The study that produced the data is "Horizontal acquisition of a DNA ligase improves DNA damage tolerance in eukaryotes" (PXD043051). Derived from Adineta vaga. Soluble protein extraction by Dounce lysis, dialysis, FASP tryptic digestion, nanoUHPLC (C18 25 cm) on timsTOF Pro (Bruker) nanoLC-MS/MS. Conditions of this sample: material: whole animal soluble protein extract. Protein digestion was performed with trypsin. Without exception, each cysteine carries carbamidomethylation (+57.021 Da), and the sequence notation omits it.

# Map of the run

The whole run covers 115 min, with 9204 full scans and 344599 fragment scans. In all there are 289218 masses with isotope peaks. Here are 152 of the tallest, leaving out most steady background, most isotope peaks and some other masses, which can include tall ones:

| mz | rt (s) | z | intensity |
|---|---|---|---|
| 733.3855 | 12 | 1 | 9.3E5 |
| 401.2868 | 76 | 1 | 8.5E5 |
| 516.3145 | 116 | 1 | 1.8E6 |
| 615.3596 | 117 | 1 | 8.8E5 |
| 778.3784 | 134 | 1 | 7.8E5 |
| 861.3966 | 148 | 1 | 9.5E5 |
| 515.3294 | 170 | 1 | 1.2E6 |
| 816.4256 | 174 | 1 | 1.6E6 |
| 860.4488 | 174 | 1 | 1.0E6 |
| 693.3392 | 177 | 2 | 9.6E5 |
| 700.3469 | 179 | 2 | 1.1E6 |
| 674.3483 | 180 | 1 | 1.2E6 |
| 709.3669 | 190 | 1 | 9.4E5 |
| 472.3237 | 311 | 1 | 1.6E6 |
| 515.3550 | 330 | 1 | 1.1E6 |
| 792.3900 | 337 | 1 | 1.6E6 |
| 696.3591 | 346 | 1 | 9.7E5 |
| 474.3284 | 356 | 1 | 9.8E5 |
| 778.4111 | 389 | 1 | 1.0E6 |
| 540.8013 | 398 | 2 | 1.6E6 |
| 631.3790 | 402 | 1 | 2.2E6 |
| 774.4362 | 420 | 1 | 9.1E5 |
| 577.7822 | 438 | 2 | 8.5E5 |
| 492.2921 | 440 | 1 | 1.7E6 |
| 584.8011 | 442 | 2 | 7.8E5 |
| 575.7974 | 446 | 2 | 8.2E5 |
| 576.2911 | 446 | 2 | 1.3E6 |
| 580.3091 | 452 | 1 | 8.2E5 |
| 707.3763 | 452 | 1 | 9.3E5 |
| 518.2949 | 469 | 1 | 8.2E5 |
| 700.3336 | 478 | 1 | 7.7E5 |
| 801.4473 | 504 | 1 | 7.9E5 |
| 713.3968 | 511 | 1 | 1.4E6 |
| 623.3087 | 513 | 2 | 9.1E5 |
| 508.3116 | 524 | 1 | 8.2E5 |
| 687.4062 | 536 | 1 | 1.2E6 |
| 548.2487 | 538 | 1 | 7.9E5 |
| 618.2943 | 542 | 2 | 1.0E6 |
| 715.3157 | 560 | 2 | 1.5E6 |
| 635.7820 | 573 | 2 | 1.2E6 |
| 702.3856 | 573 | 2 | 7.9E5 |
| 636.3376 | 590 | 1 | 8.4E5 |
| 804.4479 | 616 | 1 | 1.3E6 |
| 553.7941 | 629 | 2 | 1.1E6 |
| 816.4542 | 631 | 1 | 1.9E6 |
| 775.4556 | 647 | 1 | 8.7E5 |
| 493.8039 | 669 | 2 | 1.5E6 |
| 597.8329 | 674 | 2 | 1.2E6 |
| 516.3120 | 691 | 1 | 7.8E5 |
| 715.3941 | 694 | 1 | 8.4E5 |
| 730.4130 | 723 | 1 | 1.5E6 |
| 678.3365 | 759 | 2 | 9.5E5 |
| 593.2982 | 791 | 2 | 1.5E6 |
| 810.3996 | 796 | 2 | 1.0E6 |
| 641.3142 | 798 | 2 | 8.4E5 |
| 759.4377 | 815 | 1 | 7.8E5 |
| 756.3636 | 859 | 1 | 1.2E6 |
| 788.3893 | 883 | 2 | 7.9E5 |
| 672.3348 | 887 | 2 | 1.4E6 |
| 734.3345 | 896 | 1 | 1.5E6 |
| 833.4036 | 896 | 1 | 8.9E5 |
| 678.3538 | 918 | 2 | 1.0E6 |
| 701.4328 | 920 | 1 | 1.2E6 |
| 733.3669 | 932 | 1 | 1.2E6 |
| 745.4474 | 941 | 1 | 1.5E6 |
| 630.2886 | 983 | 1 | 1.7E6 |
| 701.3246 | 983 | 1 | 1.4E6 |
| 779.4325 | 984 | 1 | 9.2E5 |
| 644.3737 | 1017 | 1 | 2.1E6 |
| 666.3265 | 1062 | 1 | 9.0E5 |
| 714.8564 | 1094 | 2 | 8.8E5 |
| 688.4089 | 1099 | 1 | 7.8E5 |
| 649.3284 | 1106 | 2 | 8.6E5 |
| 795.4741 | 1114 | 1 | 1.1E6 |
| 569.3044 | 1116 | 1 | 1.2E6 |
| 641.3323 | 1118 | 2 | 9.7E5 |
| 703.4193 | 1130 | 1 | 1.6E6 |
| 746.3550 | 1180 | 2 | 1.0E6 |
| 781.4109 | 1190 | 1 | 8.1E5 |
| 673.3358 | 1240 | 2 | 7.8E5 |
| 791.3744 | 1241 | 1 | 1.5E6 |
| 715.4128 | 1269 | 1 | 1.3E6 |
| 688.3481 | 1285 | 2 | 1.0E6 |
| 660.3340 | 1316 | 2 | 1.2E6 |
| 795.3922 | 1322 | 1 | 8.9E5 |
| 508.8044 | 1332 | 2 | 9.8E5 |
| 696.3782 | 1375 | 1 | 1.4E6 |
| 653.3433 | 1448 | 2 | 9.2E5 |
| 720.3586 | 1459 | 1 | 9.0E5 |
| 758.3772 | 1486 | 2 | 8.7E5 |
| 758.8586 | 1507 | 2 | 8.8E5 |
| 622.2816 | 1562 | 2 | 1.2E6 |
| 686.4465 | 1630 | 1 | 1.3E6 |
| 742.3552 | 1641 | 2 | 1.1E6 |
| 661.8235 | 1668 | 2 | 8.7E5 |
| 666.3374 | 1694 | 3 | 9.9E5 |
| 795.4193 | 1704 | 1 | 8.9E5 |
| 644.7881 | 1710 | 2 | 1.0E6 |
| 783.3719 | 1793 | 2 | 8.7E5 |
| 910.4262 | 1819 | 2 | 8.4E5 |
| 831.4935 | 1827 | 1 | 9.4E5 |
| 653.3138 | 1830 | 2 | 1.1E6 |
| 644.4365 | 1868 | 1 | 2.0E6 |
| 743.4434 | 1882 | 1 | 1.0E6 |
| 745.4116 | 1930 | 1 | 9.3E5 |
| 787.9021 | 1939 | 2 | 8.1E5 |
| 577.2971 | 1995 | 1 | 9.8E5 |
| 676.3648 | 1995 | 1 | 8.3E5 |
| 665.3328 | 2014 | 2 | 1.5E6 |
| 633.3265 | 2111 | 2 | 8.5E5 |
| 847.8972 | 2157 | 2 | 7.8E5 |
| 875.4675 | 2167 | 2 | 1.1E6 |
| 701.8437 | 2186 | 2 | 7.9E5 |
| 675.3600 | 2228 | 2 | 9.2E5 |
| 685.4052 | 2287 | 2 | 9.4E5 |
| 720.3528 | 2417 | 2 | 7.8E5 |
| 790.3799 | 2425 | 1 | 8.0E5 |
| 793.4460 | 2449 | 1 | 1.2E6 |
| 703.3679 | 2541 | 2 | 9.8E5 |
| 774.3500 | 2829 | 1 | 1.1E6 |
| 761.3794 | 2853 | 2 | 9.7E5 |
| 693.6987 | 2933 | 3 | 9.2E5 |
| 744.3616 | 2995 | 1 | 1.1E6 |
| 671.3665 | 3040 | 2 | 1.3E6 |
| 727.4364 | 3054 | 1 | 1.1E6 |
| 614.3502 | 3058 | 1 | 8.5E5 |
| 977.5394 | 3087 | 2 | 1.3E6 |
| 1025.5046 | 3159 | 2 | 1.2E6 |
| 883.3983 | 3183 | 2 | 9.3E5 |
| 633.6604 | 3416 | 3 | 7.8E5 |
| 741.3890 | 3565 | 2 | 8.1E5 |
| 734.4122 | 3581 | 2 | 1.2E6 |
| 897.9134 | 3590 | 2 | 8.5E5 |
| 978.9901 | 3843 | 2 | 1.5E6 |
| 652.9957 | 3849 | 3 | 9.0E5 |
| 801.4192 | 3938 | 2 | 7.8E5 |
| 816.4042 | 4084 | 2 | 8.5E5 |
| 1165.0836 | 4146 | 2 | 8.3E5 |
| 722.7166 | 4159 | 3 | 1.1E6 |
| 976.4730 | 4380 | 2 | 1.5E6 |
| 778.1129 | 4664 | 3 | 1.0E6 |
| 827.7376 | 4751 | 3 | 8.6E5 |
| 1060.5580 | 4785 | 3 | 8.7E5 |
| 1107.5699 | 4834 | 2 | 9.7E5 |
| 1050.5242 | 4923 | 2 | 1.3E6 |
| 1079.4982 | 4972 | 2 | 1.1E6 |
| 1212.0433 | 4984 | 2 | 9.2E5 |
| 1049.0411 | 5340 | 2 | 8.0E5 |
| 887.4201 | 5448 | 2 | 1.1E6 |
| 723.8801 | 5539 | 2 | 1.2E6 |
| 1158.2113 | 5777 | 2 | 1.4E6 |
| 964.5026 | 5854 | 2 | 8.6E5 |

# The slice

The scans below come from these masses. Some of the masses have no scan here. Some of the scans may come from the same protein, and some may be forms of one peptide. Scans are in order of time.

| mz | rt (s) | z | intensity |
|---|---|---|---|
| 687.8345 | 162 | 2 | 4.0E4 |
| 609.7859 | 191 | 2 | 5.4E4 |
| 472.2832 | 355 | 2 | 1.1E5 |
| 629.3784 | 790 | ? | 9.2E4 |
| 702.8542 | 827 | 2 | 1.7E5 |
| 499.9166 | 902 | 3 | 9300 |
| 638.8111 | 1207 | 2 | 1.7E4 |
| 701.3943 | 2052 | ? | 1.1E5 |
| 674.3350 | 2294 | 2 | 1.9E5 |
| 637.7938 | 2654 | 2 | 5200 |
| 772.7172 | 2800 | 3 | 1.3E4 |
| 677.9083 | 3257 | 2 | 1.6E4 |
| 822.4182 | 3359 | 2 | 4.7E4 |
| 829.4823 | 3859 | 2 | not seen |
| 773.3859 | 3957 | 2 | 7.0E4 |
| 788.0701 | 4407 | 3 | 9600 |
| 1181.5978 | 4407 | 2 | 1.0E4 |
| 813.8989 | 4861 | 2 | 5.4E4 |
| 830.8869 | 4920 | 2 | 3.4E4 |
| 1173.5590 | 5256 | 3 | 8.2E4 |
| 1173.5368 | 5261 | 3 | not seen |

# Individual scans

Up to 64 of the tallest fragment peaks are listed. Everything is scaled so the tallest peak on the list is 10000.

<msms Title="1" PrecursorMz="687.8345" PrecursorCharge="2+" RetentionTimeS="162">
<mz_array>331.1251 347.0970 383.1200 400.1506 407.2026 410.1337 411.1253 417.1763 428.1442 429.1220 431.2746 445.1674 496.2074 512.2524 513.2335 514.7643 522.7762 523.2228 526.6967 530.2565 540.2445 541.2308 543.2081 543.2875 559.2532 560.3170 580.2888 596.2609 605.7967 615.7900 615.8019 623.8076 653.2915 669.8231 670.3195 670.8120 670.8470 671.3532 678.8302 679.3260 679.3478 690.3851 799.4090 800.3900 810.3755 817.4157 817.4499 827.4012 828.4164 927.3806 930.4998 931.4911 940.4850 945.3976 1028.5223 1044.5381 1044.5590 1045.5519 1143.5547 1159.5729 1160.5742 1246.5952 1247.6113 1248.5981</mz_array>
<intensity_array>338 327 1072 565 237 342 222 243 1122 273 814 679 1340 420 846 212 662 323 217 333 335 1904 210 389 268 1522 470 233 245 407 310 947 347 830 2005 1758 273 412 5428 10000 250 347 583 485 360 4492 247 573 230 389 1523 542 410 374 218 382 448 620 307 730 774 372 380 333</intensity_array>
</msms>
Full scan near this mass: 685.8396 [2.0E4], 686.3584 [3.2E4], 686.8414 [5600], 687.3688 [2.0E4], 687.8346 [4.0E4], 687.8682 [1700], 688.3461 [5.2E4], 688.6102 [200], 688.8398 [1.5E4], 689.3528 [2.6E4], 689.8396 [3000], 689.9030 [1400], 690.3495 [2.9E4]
Interpretation: QSDNIEQEQKR (prob. 99%)
Ions assigned: precursor-NH3 2+ 679.3260 | precursor-H2O 2+ 678.8302 | y6 817.4157 | b5-NH3 541.2308 | y7 930.4998 | y4 560.3170 | b4-NH3 428.1442 | y10 2+ 623.8076 | y3 431.2746 | y9 13C 1160.5742 | y9 1159.5729 | b4 445.1674 | y8 2+ 522.7762 | y6-H2O 799.4090 | y6-NH3 800.3900 | y9 2+ 580.2888 | y5-NH3 671.3532 | y4-NH3 543.2875 | y8 1044.5381 | y10 1246.5952 | b3 331.1251 | b5-H2O 540.2445 | a4 417.1763

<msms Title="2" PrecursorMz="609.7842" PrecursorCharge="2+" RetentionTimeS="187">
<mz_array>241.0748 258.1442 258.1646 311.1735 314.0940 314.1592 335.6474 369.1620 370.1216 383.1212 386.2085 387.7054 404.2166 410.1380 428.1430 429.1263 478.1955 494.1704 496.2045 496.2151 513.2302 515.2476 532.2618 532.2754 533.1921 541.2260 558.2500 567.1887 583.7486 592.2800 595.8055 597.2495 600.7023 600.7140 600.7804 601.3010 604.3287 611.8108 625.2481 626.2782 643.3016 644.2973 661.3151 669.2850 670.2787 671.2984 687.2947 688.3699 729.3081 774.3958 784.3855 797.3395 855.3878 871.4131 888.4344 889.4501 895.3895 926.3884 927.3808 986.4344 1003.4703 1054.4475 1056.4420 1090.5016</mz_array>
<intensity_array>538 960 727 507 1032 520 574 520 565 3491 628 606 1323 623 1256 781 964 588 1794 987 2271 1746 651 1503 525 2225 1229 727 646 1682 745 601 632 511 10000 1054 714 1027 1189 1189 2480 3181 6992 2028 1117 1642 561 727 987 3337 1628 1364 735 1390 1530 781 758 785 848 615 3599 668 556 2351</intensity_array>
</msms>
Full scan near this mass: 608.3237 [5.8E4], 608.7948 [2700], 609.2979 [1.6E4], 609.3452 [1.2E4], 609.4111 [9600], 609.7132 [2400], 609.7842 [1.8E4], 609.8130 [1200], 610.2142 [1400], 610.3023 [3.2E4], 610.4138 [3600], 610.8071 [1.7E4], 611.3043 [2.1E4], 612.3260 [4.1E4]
Against scan 1, the neutral mass is about 156.10 Da lighter. Moved by the same mass: scan 1's y4 to 404.2166 (y3 here), y6 to 661.3151 (y5 here), y7 to 774.3958 (y6 here), y8 to 888.4344 (y7 here), y9 to 1003.4703 (y8 here).
Interpretation: QSDNIEQEQK (prob. 99%)
Ions assigned: precursor-H2O 2+ 600.7804 | y5 661.3151 | y8 1003.4703 | y6 774.3958 | y5-NH3 644.2973 | y5-H2O 643.3016 | y9 1090.5016 | b5-NH3 541.2260 | b6-H2O 669.2850 | y4-NH3 515.2476 | y7 888.4344 | y4 532.2754 | y7-NH3 871.4131 | b7-H2O 797.3395 | y3 404.2166 | b4-NH3 428.1430 | b5 558.2500 | b6-NH3 670.2787 | b3-NH3 314.0940 | y2-NH3 258.1442 | b8-NH3 927.3808 | b8-H2O 926.3884 | b9-H2O 1054.4475 | y3-H2O 386.2085 | y8-NH3 986.4344 | y6 2+ 387.7054 | b6 687.2947

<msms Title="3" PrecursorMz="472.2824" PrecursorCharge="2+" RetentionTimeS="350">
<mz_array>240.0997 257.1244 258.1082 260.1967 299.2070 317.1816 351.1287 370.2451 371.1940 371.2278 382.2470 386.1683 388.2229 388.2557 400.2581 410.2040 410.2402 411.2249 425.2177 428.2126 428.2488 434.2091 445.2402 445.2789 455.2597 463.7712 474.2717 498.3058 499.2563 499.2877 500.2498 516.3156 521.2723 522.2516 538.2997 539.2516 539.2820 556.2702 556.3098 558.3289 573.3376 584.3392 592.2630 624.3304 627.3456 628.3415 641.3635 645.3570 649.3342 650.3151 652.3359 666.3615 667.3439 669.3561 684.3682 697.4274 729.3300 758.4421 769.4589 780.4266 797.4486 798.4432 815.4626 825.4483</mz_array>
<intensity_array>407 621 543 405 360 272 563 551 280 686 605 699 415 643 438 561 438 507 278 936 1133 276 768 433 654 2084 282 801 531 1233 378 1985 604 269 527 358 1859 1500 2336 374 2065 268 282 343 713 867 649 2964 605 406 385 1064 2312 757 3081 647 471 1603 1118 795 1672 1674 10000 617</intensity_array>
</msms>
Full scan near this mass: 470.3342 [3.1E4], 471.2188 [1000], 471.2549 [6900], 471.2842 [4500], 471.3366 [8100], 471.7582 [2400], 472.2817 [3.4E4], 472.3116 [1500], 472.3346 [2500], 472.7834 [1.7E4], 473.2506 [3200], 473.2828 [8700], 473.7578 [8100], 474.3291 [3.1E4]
Interpretation: KGLEQQIK (prob. 99%)
Ions assigned: y7 815.4626 | b6 684.3682 | y5 645.3570 | b5 556.3098 | b6-NH3 667.3439 | precursor-NH3 2+ 463.7712 | y4 516.3156 | b5-NH3 539.2820 | y7-NH3 798.4432 | b7 797.4486 | y6 758.4421 | y4-NH3 499.2877 | b4 428.2488 | a7 769.4589 | b6-H2O 666.3615 | GLEQ internal 428.2126 | y4-H2O 498.3058 | b7-NH3 780.4266 | y5-H2O 627.3456 | EQQ internal 386.1683 | y3-NH3 371.2278 | y3 388.2557 | QQ internal 257.1244 | y3-H2O 370.2451 | EQ internal 258.1082 | b5-H2O 538.2997 | b4-NH3 411.2249 | a4 400.2581 | b4-H2O 410.2402 | EQ-H2O internal 240.0997 | y2 260.1967 | b3 299.2070 | LEQ internal 371.1940

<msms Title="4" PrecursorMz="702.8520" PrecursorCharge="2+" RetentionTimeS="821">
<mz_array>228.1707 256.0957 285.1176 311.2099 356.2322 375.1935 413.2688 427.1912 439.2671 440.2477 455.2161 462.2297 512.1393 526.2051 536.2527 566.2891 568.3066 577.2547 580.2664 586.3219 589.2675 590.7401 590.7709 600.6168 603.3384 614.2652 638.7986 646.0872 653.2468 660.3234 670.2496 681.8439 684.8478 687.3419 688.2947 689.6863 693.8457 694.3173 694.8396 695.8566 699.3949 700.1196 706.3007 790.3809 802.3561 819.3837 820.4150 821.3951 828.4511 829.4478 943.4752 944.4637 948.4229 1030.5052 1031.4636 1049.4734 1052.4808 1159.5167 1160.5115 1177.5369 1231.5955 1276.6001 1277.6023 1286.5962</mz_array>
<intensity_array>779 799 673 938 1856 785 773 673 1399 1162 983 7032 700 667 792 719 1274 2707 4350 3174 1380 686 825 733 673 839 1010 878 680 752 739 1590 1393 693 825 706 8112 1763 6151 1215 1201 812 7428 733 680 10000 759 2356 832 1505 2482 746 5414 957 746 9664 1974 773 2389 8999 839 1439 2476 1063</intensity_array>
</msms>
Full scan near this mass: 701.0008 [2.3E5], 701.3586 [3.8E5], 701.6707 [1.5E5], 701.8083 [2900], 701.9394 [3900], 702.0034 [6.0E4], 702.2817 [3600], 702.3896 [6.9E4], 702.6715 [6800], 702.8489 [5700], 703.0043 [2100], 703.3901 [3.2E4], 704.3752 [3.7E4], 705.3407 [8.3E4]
Interpretation: KVQTELEDSAER (prob. 99%)
Ions assigned: y7 819.3837 | y9 1049.4734 | y10 1177.5369 | precursor-H2O 2+ 693.8457 | y6 706.3007 | y4 462.2297 | y8 948.4229 | y10-H2O 2+ 580.2664 | b5 586.3219 | y5 577.2547 | b8 943.4752 | y10-NH3 1160.5115 | b3 356.2322 | y11 1276.6001 | b4-H2O 439.2671 | y10 2+ 589.2675 | b5-H2O 568.3066 | b6 699.3949 | b4-NH3 440.2477 | y11 2+ 638.7986 | b9 1030.5052 | b7 828.4511 | y6-H2O 688.2947 | y3 375.1935 | b2 228.1707 | y10-H2O 1159.5167 | y9-H2O 1031.4636 | y7-NH3 802.3561

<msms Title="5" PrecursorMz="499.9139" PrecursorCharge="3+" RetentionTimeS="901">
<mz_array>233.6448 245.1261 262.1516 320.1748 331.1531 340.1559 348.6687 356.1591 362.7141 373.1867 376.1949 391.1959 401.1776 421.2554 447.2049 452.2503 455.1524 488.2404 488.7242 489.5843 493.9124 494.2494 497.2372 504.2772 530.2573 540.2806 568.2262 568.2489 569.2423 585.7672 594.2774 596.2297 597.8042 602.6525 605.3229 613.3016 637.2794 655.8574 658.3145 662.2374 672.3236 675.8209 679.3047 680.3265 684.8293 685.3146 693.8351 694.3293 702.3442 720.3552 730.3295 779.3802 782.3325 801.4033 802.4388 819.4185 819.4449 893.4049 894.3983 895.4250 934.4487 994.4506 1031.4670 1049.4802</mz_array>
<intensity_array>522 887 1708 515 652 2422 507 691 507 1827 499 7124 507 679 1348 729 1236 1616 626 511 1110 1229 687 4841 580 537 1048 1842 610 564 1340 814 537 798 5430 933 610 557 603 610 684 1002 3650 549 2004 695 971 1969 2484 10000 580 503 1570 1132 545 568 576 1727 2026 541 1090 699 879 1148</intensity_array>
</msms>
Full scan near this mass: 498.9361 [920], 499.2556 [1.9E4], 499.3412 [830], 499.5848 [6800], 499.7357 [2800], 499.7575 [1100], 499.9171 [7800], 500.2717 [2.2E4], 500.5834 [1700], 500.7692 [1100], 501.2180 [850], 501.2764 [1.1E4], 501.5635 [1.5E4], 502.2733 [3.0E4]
Interpretation: EIQFLM(ox)DTLESR (prob. 90%)
Ions assigned: y6 720.3552 | y3 391.1959 | y5 605.3229 | y4 504.2772 | y6-H2O 702.3442 | y3-H2O 373.1867 | b7 893.4049 | y2 262.1516 | precursor-H2O 3+ 13C 494.2494 | precursor-H2O 3+ 493.9124 | y2-NH3 245.1261 | b8 994.4506

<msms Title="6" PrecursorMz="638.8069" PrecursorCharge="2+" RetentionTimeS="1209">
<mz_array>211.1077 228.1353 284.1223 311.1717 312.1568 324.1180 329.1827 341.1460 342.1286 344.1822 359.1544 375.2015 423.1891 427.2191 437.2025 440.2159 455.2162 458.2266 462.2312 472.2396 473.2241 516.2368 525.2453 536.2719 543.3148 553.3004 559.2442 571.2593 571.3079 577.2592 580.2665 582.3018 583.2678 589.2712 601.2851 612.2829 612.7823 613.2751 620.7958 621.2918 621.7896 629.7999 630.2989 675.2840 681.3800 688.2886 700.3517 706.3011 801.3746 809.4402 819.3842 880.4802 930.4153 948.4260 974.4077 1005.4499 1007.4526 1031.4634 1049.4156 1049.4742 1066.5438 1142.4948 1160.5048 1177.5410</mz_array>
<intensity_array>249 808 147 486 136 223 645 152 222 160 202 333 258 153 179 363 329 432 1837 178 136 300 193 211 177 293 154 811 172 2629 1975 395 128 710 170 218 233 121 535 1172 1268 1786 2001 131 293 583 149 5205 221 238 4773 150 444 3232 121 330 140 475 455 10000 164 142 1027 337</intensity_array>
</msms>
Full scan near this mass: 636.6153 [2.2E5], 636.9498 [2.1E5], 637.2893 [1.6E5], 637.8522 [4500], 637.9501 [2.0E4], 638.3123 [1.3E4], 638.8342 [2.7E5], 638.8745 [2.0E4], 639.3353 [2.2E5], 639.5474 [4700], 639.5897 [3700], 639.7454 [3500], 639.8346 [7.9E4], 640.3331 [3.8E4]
Relative to scan 4, the neutral mass is about 128.09 Da lighter. Shared peaks include that scan's y4, y5, y6, y7, y8, y9, y10 and y10 2+. Moved by the same mass: scan 4's b3 to 228.1353 (b2 here), b5 to 458.2266 (b4 here), b6 to 571.3079 (b5 here), b7 to 700.3517 (b6 here).
Interpretation: VQTELEDSAER (prob. 99%)
Ions assigned: y9 1049.4742 | y6 706.3011 | y7 819.3842 | y8 948.4260 | y5 577.2592 | precursor-NH3 2+ 630.2989 | y10-H2O 2+ 580.2665 | y4 462.2312 | precursor-H2O 2+ 629.7999 | y10-NH3 1160.5048 | b2 228.1353 | y10 2+ 589.2712 | b3 329.1827 | y6-H2O 688.2886 | b3-H2O 311.1717 | y9-H2O 1031.4634 | y8-H2O 930.4153 | b4 458.2266 | b4-H2O 440.2159 | y10 1177.5410 | y3 375.2015 | y9-H2O 2+ 516.2368 | b5-H2O 553.3004 | b2-NH3 211.1077 | y7-H2O 801.3746 | QTE internal 359.1544 | y9 2+ 525.2453 | QTEL internal 472.2396 | a5 543.3148 | b5 571.3079 | TEL internal 344.1822 | y5-H2O 559.2442 | QTE-H2O internal 341.1460 | b6 700.3517 | TELE internal 473.2241 | b3-NH3 312.1568
Further peaks fit a co-eluting peptide: LPDAAQGAQHIR [z=2] - y6 681.3800 | y7 809.4402 | y8 880.4802 | y10 1066.5438

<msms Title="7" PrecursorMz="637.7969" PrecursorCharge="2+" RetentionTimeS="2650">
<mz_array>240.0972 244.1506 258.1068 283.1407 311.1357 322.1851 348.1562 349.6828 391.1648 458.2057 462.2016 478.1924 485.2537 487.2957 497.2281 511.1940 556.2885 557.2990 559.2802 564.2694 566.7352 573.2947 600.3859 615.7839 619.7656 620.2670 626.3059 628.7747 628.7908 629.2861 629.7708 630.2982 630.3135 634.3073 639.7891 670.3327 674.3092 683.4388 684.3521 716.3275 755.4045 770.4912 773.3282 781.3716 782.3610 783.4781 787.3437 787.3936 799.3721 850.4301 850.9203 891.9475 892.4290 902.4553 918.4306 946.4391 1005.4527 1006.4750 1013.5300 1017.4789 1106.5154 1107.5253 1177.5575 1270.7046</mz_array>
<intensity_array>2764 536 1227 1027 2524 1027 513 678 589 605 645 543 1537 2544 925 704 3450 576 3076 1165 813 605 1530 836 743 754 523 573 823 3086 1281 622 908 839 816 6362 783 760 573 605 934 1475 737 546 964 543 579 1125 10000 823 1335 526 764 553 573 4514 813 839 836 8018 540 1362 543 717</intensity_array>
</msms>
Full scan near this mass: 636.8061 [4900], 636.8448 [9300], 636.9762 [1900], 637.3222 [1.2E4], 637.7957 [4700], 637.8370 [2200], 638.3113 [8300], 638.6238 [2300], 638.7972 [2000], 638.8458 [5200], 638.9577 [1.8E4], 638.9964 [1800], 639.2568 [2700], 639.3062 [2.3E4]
Interpretation: EQAFENAYFR (prob. 99%)
Ions assigned: y6 799.3721 | y8 1017.4789 | y5 670.3327 | y7 946.4391 | y4 556.2885 | precursor-NH3 2+ 629.2861 | b2-H2O 240.0972 | b3-H2O 311.1357 | y3 485.2537 | b2 258.1068 | y9-H2O 2+ 564.2694 | y2 322.1851 | y6-NH3 782.3610 | precursor-H2O 2+ 628.7908 | AFEN internal 462.2016 | b4-H2O 458.2057 | y6-H2O 781.3716 | ENAY internal 478.1924 | AFE internal 348.1562

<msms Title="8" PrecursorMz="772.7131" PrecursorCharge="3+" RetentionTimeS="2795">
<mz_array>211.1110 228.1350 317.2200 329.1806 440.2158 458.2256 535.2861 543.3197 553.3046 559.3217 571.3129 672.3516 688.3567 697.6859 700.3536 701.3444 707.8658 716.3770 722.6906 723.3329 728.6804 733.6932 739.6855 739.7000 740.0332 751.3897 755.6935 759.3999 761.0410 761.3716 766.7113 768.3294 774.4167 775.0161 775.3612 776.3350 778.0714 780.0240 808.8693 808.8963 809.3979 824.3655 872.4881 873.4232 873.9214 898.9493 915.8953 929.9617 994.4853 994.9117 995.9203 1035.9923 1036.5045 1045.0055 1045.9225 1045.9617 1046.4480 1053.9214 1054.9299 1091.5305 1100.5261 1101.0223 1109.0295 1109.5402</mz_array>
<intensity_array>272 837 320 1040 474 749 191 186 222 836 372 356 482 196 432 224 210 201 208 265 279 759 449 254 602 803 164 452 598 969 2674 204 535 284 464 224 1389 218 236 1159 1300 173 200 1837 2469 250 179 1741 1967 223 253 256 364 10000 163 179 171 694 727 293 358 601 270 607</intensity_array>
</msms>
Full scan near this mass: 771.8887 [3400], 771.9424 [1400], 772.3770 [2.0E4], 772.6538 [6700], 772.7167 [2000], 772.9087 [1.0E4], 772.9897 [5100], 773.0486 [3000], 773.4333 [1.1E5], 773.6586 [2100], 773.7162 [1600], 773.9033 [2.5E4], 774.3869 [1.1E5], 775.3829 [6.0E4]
Compared with scan 6, this peptide measures about 1039.52 Da heavier. Recurring here: that scan's b2, b3, b4, b5 and b6. Shifted by that mass, divided by the ion's charge: that scan's y9 2+ to 1045.0055 (y19 2+ here), y10 2+ to 1109.0295 (y20 2+ here).
Interpretation: VQTELEDSAERADLAENQLGK (prob. 99%)
Ions assigned: y19 2+ 1045.0055 | precursor-H2O 3+ 766.7113 | y16 2+ 13C 873.9214 | y18 2+ 994.4853 | y16 2+ 873.4232 | y17 2+ 929.9617 | y15 2+ 13C 809.3979 | y15 2+ 808.8963 | b3 329.1806 | b2 228.1350 | y5 559.3217 | y14 2+ 751.3897 | b4 458.2256 | y20 2+ 13C 1109.5402 | y20 3+ 13C 740.0332 | y20-NH3 2+ 13C 1101.0223 | y6 688.3567 | b4-H2O 440.2158 | y7 759.3999 | b6 700.3536 | b5 571.3129 | y19-NH3 2+ 1036.5045 | y20-NH3 2+ 1100.5261 | y12 2+ 672.3516 | y3 317.2200 | b2-NH3 211.1110 | y20 2+ 1109.0295 | y19-H2O 2+ 1035.9923 | y20 3+ 739.7000 | b5-H2O 553.3046 | y13 2+ 707.8658 | y8 872.4881 | a5 543.3197

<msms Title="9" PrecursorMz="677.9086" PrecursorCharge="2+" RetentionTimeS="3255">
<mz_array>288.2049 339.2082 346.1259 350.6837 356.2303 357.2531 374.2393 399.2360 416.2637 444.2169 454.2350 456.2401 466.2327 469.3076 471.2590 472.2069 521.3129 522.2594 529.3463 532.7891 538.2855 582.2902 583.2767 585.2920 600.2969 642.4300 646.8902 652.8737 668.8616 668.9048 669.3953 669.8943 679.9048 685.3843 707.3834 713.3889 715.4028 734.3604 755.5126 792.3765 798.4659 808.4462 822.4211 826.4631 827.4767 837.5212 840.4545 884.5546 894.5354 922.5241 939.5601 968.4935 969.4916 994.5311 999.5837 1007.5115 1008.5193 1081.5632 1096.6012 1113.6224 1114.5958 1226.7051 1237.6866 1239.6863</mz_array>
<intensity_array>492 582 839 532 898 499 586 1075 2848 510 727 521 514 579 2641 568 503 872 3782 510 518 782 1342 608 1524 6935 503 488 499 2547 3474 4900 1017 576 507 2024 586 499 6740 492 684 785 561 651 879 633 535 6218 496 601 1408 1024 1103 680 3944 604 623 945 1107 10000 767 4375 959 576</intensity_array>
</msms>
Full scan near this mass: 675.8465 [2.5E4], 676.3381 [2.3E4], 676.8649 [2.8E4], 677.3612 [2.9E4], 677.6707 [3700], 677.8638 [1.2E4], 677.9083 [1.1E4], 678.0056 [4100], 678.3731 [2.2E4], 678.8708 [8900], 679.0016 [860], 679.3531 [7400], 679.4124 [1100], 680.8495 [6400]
Interpretation: unknown

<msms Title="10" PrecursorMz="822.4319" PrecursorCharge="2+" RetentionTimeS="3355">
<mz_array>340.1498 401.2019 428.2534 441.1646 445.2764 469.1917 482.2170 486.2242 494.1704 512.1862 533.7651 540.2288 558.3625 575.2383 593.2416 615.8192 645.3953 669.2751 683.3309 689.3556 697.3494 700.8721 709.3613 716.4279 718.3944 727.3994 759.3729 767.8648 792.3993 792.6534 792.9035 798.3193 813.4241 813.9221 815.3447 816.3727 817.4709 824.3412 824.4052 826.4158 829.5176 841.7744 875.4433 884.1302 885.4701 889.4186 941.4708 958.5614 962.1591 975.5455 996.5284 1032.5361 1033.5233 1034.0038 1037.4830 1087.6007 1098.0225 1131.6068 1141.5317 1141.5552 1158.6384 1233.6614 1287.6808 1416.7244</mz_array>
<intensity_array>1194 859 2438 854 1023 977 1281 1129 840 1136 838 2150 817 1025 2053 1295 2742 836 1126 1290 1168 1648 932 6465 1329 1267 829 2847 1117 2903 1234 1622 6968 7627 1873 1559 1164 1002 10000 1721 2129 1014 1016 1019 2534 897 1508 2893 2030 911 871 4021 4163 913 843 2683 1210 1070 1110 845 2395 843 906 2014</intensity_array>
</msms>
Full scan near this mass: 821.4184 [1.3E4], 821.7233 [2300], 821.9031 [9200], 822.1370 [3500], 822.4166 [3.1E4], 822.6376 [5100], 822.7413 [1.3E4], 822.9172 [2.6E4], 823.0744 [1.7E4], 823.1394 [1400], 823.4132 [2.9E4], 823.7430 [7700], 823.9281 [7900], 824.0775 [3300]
Interpretation: QVEEAEEIASLNLAK (prob. 99%)
Ions assigned: precursor-NH3 2+ 813.9221 | precursor-H2O 2+ 813.4241 | y7 716.4279 | y9 958.5614 | y6 645.3953 | y10 1087.6007 | y4-NH3 428.2534 | y11 1158.6384 | b5-NH3 540.2288 | y8 829.5176 | y13 1416.7244 | b7 815.3447 | b7-NH3 798.3193 | b3-NH3 340.1498 | b4 486.2242 | y4 445.2764 | b4-NH3 469.1917 | y12 1287.6808 | EIAS internal 401.2019 | b6-NH3 669.2751 | y5 558.3625

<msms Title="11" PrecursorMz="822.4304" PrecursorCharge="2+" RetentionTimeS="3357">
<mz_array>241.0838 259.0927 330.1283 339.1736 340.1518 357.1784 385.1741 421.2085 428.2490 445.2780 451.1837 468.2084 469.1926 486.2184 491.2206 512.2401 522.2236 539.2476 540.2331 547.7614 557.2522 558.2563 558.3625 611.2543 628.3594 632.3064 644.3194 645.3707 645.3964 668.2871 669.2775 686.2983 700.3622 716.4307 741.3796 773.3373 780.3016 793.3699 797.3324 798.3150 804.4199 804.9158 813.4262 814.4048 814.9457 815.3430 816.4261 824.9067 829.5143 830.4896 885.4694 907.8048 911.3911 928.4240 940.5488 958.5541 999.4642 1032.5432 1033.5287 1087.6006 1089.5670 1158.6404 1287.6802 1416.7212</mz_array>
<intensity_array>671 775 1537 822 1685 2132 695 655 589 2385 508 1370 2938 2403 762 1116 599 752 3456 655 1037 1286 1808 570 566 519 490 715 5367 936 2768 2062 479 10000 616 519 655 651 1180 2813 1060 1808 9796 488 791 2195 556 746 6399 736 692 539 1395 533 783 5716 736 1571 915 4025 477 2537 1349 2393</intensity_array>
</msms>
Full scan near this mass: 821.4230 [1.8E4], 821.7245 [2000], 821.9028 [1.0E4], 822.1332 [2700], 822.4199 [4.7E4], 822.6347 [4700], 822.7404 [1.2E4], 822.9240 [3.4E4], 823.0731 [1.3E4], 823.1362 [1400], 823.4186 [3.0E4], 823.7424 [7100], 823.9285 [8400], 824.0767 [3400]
Same precursor as scan 10 and at about the same time. Recurring here: that scan's y6, y7, y8, y9, y10, y11, y12 and y13.
Interpretation: QVEEAEEIASLNLAK (prob. 99%)
Ions assigned: y7 716.4307 | precursor-H2O 2+ 813.4262 | y8 829.5143 | y9 958.5541 | y6 645.3964 | y10 1087.6006 | b5-NH3 540.2331 | b4-NH3 469.1926 | b7-NH3 798.3150 | b6-NH3 669.2775 | y11 1158.6404 | b4 486.2184 | y13 1416.7212 | y4 445.2780 | b7 815.3430 | b3 357.1784 | b6 686.2983 | y5 558.3625 | b3-NH3 340.1518 | EEA internal 330.1283 | b8-NH3 911.3911 | b4-H2O 468.2084 | y12 1287.6802 | b7-H2O 797.3324 | b5 557.2522 | b6-H2O 668.2871 | y9-H2O 940.5488 | EE internal 259.0927 | b5-H2O 539.2476 | b9 999.4642 | EE-H2O internal 241.0838 | y4-NH3 428.2490 | y6-NH3 628.3594 | b8 928.4240

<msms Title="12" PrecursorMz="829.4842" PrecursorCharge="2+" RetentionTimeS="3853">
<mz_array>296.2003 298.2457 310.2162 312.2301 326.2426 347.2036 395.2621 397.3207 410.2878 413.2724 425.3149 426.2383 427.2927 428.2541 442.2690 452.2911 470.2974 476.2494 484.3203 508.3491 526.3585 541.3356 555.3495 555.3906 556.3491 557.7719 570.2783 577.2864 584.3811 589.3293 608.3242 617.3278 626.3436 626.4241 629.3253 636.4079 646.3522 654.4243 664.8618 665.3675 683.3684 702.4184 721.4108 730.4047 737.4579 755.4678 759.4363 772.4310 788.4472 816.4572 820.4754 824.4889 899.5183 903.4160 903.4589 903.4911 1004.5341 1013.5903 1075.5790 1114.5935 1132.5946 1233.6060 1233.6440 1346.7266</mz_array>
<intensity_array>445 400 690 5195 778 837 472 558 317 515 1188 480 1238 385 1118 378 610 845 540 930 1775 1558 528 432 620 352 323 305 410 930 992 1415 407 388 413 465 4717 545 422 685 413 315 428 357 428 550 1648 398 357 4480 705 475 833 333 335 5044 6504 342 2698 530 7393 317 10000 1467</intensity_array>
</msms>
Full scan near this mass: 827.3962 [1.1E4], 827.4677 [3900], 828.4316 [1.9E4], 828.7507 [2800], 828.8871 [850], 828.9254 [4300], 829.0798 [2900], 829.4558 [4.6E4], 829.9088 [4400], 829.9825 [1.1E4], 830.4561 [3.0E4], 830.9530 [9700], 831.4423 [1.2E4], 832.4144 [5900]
Interpretation: LVIITGGTSGIGIETAR (prob. 98%)
Ions assigned: y10 1004.5341 | y9 903.4911 | y6 646.3522 | y8 816.4572 | y7 759.4363 | VIIT internal 427.2927 | y5 589.3293 | y4 476.2494 | y3 347.2036 | b10 899.5183 | b3 326.2426 | precursor-H2O 2+ 820.4754 | b8 755.4678 | b7 654.4243 | b9-H2O 824.4889 | b7-H2O 636.4079 | b8-H2O 737.4579 | y6-NH3 629.3253 | a3 298.2457 | a7 626.4241

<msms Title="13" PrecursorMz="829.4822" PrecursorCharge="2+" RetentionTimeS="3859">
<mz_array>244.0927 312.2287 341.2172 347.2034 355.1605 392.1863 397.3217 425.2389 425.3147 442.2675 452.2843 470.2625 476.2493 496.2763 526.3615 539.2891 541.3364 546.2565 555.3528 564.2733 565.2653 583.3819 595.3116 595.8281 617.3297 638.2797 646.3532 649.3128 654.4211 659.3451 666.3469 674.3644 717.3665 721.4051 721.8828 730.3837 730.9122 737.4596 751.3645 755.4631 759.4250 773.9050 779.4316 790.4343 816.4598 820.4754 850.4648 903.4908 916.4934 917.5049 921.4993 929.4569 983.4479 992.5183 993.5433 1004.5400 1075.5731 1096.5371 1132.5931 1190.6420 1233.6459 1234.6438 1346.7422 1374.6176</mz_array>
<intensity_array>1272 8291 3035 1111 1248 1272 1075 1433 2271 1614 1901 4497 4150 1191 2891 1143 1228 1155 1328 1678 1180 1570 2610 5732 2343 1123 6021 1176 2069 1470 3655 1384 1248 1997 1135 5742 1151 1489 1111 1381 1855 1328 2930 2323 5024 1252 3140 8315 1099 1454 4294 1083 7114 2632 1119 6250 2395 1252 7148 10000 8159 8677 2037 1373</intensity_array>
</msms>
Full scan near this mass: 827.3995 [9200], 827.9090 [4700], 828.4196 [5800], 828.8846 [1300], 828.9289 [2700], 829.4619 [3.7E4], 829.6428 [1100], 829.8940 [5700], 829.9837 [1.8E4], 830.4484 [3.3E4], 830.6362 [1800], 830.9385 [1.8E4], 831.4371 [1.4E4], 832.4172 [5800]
The same precursor as scan 12 and at about the same time. The peaks in common include scan 12's b7, b8, y3, y4, y6, y8, y9 and y10.
Interpretation: LVIITGGTSGIGIETAR (prob. 90%)
Ions assigned: y9 903.4908 | y10 1004.5400 | y6 646.3532 | y8 816.4598 | y4 476.2493 | GIGI internal 341.2172 | b7 654.4211 | b8-H2O 737.4596 | b8 755.4631 | precursor-H2O 2+ 820.4754 | y3 347.2034

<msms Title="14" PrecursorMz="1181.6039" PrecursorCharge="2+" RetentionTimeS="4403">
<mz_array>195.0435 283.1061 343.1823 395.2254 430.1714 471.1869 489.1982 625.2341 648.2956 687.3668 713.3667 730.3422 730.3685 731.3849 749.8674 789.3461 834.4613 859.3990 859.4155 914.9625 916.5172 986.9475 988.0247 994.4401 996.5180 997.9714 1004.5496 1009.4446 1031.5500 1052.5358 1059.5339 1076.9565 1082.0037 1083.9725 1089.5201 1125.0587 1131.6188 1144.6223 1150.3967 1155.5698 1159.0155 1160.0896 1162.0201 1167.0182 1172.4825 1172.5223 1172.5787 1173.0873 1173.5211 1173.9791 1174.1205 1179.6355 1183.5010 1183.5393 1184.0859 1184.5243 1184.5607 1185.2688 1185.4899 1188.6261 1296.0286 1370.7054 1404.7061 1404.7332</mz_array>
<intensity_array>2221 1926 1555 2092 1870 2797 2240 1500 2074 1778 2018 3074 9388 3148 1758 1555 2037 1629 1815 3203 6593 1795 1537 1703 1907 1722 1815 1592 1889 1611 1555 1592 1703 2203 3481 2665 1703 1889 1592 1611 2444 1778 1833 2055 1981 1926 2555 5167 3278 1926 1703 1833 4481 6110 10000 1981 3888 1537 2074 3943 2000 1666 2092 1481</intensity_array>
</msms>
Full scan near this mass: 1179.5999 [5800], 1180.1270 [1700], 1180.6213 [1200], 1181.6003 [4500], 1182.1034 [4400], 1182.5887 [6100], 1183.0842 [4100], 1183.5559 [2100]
Interpretation: TTGNDKIEVMELDLNSLQSVR (prob. 90%)
Ions assigned: b7 730.3685 | y8 916.5172 | precursor-NH3 2+ 1173.0873 | b10 1089.5201 | b5-H2O 471.1869 | precursor-H2O 2+ 1172.5787 | b5 489.1982 | y12 1404.7061 | y9 1031.5500 | y10 1144.6223 | b8 859.4155

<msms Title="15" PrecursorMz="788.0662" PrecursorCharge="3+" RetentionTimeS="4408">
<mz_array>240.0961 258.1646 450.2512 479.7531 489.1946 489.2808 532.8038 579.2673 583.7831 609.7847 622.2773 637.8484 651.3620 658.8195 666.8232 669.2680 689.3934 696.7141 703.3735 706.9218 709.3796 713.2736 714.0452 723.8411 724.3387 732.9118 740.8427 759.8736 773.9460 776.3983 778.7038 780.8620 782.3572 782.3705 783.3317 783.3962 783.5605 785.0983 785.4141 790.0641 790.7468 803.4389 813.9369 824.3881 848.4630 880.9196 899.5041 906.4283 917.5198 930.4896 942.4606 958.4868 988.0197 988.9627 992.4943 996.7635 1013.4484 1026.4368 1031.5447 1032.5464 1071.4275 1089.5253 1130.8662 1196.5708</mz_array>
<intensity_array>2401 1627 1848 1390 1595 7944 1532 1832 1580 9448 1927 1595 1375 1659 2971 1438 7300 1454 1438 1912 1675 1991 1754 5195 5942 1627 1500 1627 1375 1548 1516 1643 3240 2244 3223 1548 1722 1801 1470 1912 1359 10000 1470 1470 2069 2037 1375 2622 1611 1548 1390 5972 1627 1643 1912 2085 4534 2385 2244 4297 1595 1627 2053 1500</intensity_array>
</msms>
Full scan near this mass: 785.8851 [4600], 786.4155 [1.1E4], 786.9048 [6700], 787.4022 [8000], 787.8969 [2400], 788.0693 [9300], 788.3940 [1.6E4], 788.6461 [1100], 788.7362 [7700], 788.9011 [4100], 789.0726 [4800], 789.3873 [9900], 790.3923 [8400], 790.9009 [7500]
The same neutral mass as scan 14, in a different charge state and at about the same time. Shared peaks include scan 14's b5, b10 and y9.
Interpretation: TTGNDKIEVMELDLNSLQSVR (prob. 99%)
Ions assigned: y7 803.4389 | b11 2+ 609.7847 | y4 489.2808 | y6 689.3934 | b9 958.4868 | b13 2+ 13C 724.3387 | b13 2+ 723.8411 | y9 1031.5447 | b16 2+ 880.9196 | b18-H2O 2+ 992.4943 | y8-NH3 2+ 450.2512 | b10 1089.5253 | b5 489.1946 | a9 930.4896 | y7-H2O 785.4141 | b9 2+ 479.7531 | y8-NH3 899.5041

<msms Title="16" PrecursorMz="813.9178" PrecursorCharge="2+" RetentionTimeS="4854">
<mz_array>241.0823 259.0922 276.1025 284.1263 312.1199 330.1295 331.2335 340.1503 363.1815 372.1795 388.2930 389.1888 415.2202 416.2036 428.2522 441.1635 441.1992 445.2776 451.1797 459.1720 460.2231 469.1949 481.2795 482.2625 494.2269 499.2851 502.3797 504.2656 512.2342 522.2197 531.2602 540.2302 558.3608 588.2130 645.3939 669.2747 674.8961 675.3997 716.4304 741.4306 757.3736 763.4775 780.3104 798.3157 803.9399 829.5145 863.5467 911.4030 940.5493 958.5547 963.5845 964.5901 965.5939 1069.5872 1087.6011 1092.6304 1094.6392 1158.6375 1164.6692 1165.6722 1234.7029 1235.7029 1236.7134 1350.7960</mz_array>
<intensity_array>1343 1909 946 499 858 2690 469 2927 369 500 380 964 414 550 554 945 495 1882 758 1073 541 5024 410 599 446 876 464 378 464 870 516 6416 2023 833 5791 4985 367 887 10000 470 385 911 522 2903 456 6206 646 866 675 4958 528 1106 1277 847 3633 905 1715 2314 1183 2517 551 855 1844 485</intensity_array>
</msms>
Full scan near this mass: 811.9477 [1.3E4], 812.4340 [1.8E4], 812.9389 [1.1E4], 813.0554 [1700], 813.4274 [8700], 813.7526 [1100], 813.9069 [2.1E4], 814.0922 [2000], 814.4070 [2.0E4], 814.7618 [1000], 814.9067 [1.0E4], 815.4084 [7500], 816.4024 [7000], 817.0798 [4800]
Relative to scan 11, this peptide measures about 17.03 Da lighter. Shared peaks include that scan's y4, y5, y6, y7, y8, y9, y10 and y11. Moved by the same mass: that scan's b3 to 340.1503, b4 to 469.1949, b5 to 540.2302, b6 to 669.2747, b7 to 798.3157.
Interpretation: (pyro)-QVEEAEEIASLNLAK (prob. 99%)
Ions assigned: y7 716.4304 | b5 540.2302 | y8 829.5145 | y6 645.3939 | b4 469.1949 | b6 669.2747 | y9 958.5547 | y10 1087.6011 | b3 340.1503 | b7 798.3157 | EEA internal 330.1295 | y11 1158.6375 | y5 558.3608 | EE internal 259.0922 | y4 445.2776 | EE-H2O internal 241.0823 | EEAE internal 459.1720 | b5-H2O 522.2197 | b8 911.4030 | EEA-H2O internal 312.1199 | y10-H2O 1069.5872 | b4-H2O 451.1797 | y9-H2O 940.5493 | y4-NH3 428.2522 | b7-H2O 780.3104 | EEI internal 372.1795 | a4 441.1992 | y3 331.2335 | a5 512.2342

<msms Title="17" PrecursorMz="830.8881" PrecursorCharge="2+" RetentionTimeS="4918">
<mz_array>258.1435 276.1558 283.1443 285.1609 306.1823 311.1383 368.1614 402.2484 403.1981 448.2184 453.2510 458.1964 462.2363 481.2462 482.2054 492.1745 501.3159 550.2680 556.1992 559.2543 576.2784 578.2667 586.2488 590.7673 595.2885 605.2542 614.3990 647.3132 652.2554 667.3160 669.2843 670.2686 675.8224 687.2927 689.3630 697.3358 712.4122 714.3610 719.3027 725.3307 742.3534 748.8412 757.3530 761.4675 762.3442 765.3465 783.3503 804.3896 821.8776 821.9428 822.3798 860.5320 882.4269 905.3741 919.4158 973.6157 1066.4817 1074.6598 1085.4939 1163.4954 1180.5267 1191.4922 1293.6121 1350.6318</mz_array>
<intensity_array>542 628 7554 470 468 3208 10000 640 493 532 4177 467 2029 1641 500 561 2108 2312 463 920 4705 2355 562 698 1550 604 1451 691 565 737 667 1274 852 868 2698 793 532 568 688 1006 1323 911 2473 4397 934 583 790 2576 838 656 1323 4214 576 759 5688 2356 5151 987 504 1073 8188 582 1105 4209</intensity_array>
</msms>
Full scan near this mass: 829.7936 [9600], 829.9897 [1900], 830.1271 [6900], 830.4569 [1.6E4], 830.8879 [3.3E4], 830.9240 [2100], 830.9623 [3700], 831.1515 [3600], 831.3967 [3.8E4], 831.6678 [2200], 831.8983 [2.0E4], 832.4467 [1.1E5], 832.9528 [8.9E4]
Interpretation: RS(fo)GINWDDINWEK (prob. 55%); (fo)-RSGINWDDINWEK (prob. 30%)
The doubt is over which residue is modified.
Ions assigned under the best match: y7 919.4158 | y4 576.2784 | y5 689.3630 | y6 804.3896 | y3 462.2363 | precursor-NH3 2+ 822.3798 | b6-NH3 725.3307 | y4-NH3 559.2543 | precursor-H2O 2+ 821.8776 | y2 276.1558 | y2-H2O 258.1435 | b9 1085.4939

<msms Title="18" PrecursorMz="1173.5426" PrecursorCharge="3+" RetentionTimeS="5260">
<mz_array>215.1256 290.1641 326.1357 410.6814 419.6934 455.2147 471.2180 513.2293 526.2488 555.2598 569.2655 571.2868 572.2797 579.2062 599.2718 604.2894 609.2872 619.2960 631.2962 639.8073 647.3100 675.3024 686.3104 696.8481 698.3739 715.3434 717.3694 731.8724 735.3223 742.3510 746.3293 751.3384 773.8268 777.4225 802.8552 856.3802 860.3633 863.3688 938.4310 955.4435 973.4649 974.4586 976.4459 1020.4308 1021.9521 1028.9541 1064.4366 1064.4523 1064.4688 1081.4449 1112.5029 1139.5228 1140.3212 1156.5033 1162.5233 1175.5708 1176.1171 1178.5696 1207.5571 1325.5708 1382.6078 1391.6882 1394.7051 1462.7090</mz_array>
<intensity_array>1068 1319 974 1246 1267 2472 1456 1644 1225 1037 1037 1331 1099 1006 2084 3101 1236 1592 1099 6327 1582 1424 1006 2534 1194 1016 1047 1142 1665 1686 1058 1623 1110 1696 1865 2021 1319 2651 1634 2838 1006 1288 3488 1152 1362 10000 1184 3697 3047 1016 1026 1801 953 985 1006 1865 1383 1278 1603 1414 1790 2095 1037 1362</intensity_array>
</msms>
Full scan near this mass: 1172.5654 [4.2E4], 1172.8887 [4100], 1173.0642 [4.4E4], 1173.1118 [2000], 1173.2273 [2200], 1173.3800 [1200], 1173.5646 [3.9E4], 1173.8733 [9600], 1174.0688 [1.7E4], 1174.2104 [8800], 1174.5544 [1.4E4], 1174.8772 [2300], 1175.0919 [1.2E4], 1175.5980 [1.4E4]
Interpretation: NVEQGASTSVYAALAPELDN(-nh3)HGGEYLENCAISR (prob. 15%); NVEQGASTSVYAALAPELDNHGGEYLEN(-nh3)CAISR (prob. 15%)
The doubt is over which residue is modified.
Ions assigned under the best match: y18 2+ 1028.9541 | y19 2+ 1064.4688 | b10-H2O 955.4435 | PELD internal 455.2147 | b14 1391.6882 | b6 599.2718 | b9-H2O 856.3802 | b12 1207.5571 | y11-H2O 2+ 647.3100 | b4 471.2180 | b15 1462.7090 | a6 571.2868 | y18-NH3 2+ 1020.4308 | y4-NH3 2+ 215.1256 | y20-NH3 2+ 1112.5029 | b7 686.3104 | b10 973.4649 | b3-NH3 326.1357

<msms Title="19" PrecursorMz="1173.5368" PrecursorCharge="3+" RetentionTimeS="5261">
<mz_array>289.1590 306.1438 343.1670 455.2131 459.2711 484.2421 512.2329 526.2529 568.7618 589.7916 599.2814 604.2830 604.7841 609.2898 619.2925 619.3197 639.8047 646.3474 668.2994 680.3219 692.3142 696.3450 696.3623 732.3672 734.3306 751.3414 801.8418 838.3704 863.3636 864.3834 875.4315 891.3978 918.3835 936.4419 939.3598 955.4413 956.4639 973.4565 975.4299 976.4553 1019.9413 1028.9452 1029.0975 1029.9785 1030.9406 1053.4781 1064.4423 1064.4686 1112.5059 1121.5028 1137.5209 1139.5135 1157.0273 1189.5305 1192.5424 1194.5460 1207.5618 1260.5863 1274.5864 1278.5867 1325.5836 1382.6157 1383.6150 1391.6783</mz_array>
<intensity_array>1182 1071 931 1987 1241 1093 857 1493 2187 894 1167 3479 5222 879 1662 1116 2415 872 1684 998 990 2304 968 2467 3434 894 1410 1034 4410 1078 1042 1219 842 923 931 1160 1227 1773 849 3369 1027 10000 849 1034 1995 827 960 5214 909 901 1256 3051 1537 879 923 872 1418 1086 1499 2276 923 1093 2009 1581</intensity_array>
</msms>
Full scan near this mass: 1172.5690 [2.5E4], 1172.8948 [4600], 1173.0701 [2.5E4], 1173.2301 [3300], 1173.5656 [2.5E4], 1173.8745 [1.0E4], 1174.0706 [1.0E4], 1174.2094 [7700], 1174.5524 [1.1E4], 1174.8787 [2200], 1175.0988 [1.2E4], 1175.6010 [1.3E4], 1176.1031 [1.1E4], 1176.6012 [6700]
Interpretation: NVEQGASTSVYAALAPELDNHGGEYLEN(-nh3)CAISR (prob. 15%); NVEQGASTSVYAALAPELDN(-nh3)HGGEYLENCAISR (prob. 15%)
The doubt is over which residue is modified.
Ions assigned under the best match: y18 2+ 1028.9452 | y19 2+ 1064.4686 | b13 1278.5867 | PELD internal 455.2131 | b10 973.4565 | b7-H2O 668.2994 | b14 1391.6783 | b12 1207.5618 | y14 2+ 801.8418 | b6 599.2814 | b10-H2O 955.4413 | b13-H2O 1260.5863 | YAA internal 306.1438 | y18-H2O 2+ 1019.9413 | b3 343.1670 | y20-NH3 2+ 1112.5059 | b12-H2O 1189.5305

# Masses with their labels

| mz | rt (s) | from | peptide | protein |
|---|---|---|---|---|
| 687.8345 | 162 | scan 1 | QSDNIEQEQKR | Mitochondrial ATPase inhibitor (A0A815DBN5) |
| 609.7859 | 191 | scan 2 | QSDNIEQEQK | Mitochondrial ATPase inhibitor (A0A815DBN5) |
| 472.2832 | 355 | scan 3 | KGLEQQIK | Myosin heavy chain (A0A814BX04) |
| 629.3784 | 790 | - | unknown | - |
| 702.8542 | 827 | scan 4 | KVQTELEDSAER | Myosin heavy chain (A0A814BX04) |
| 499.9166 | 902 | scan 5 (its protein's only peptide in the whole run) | EIQFLM(ox)DTLESR | Calponin-homology (CH) domain-containing protein (A0A814P425) (rests on one peptide) |
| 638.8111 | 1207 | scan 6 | VQTELEDSAER | Myosin heavy chain (A0A814BX04) |
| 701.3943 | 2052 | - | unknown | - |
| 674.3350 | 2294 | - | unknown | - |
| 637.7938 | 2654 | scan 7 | EQAFENAYFR | Mitochondrial ATPase inhibitor (A0A815DBN5) |
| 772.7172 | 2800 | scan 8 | VQTELEDSAERADLAENQLGK | Myosin heavy chain (A0A814BX04) |
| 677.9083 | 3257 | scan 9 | unknown | - |
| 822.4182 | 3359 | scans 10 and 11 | QVEEAEEIASLNLAK | Myosin heavy chain (A0A814BX04) |
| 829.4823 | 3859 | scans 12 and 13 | LVIITGGTSGIGIETAR | Uncharacterized protein (A0A814PFS2) |
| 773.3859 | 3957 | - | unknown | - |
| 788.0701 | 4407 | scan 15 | TTGNDKIEVMELDLNSLQSVR | Uncharacterized protein (A0A814PFS2) |
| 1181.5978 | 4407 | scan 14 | TTGNDKIEVMELDLNSLQSVR | Uncharacterized protein (A0A814PFS2) |
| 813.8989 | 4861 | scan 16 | (pyro)-QVEEAEEIASLNLAK | Myosin heavy chain (A0A814BX04) |
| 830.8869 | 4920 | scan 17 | RS(fo)GINWDDINWEK (site uncertain) | Uncharacterized protein (A0A814PFS2) |
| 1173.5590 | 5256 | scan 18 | NVEQGASTSVYAALAPELDN(-nh3)HGGEYLENCAISR (only a guess) | Uncharacterized protein (A0A814PFS2), if the peptide is right |
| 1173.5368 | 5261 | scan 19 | NVEQGASTSVYAALAPELDNHGGEYLEN(-nh3)CAISR (only a guess) | Uncharacterized protein (A0A814PFS2), if the peptide is right |

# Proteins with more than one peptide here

- Scans 1, 2 and 7: 3 peptides of Mitochondrial ATPase inhibitor (EDS130_LOCUS30111, A0A815DBN5, Adineta ricciae). These scans cover residues 43-52 and 72-82 of its 107 residues.
- Scans 3, 4, 6, 8, 10, 11 and 16: 5 peptides of Myosin heavy chain (EDS130_LOCUS11407, A0A814BX04, Adineta ricciae). These scans cover residues 1785-1792, 1882-1896 and 1899-1920 of its 1960 residues.
- Scans 12, 13, 14, 15 and 17: 3 peptides of Uncharacterized protein (QVE165_LOCUS20554, A0A814PFS2, Adineta steineri). These scans cover residues 27-43, 72-92 and 166-178 of its 318 residues. Scans 18 and 19 may belong here too.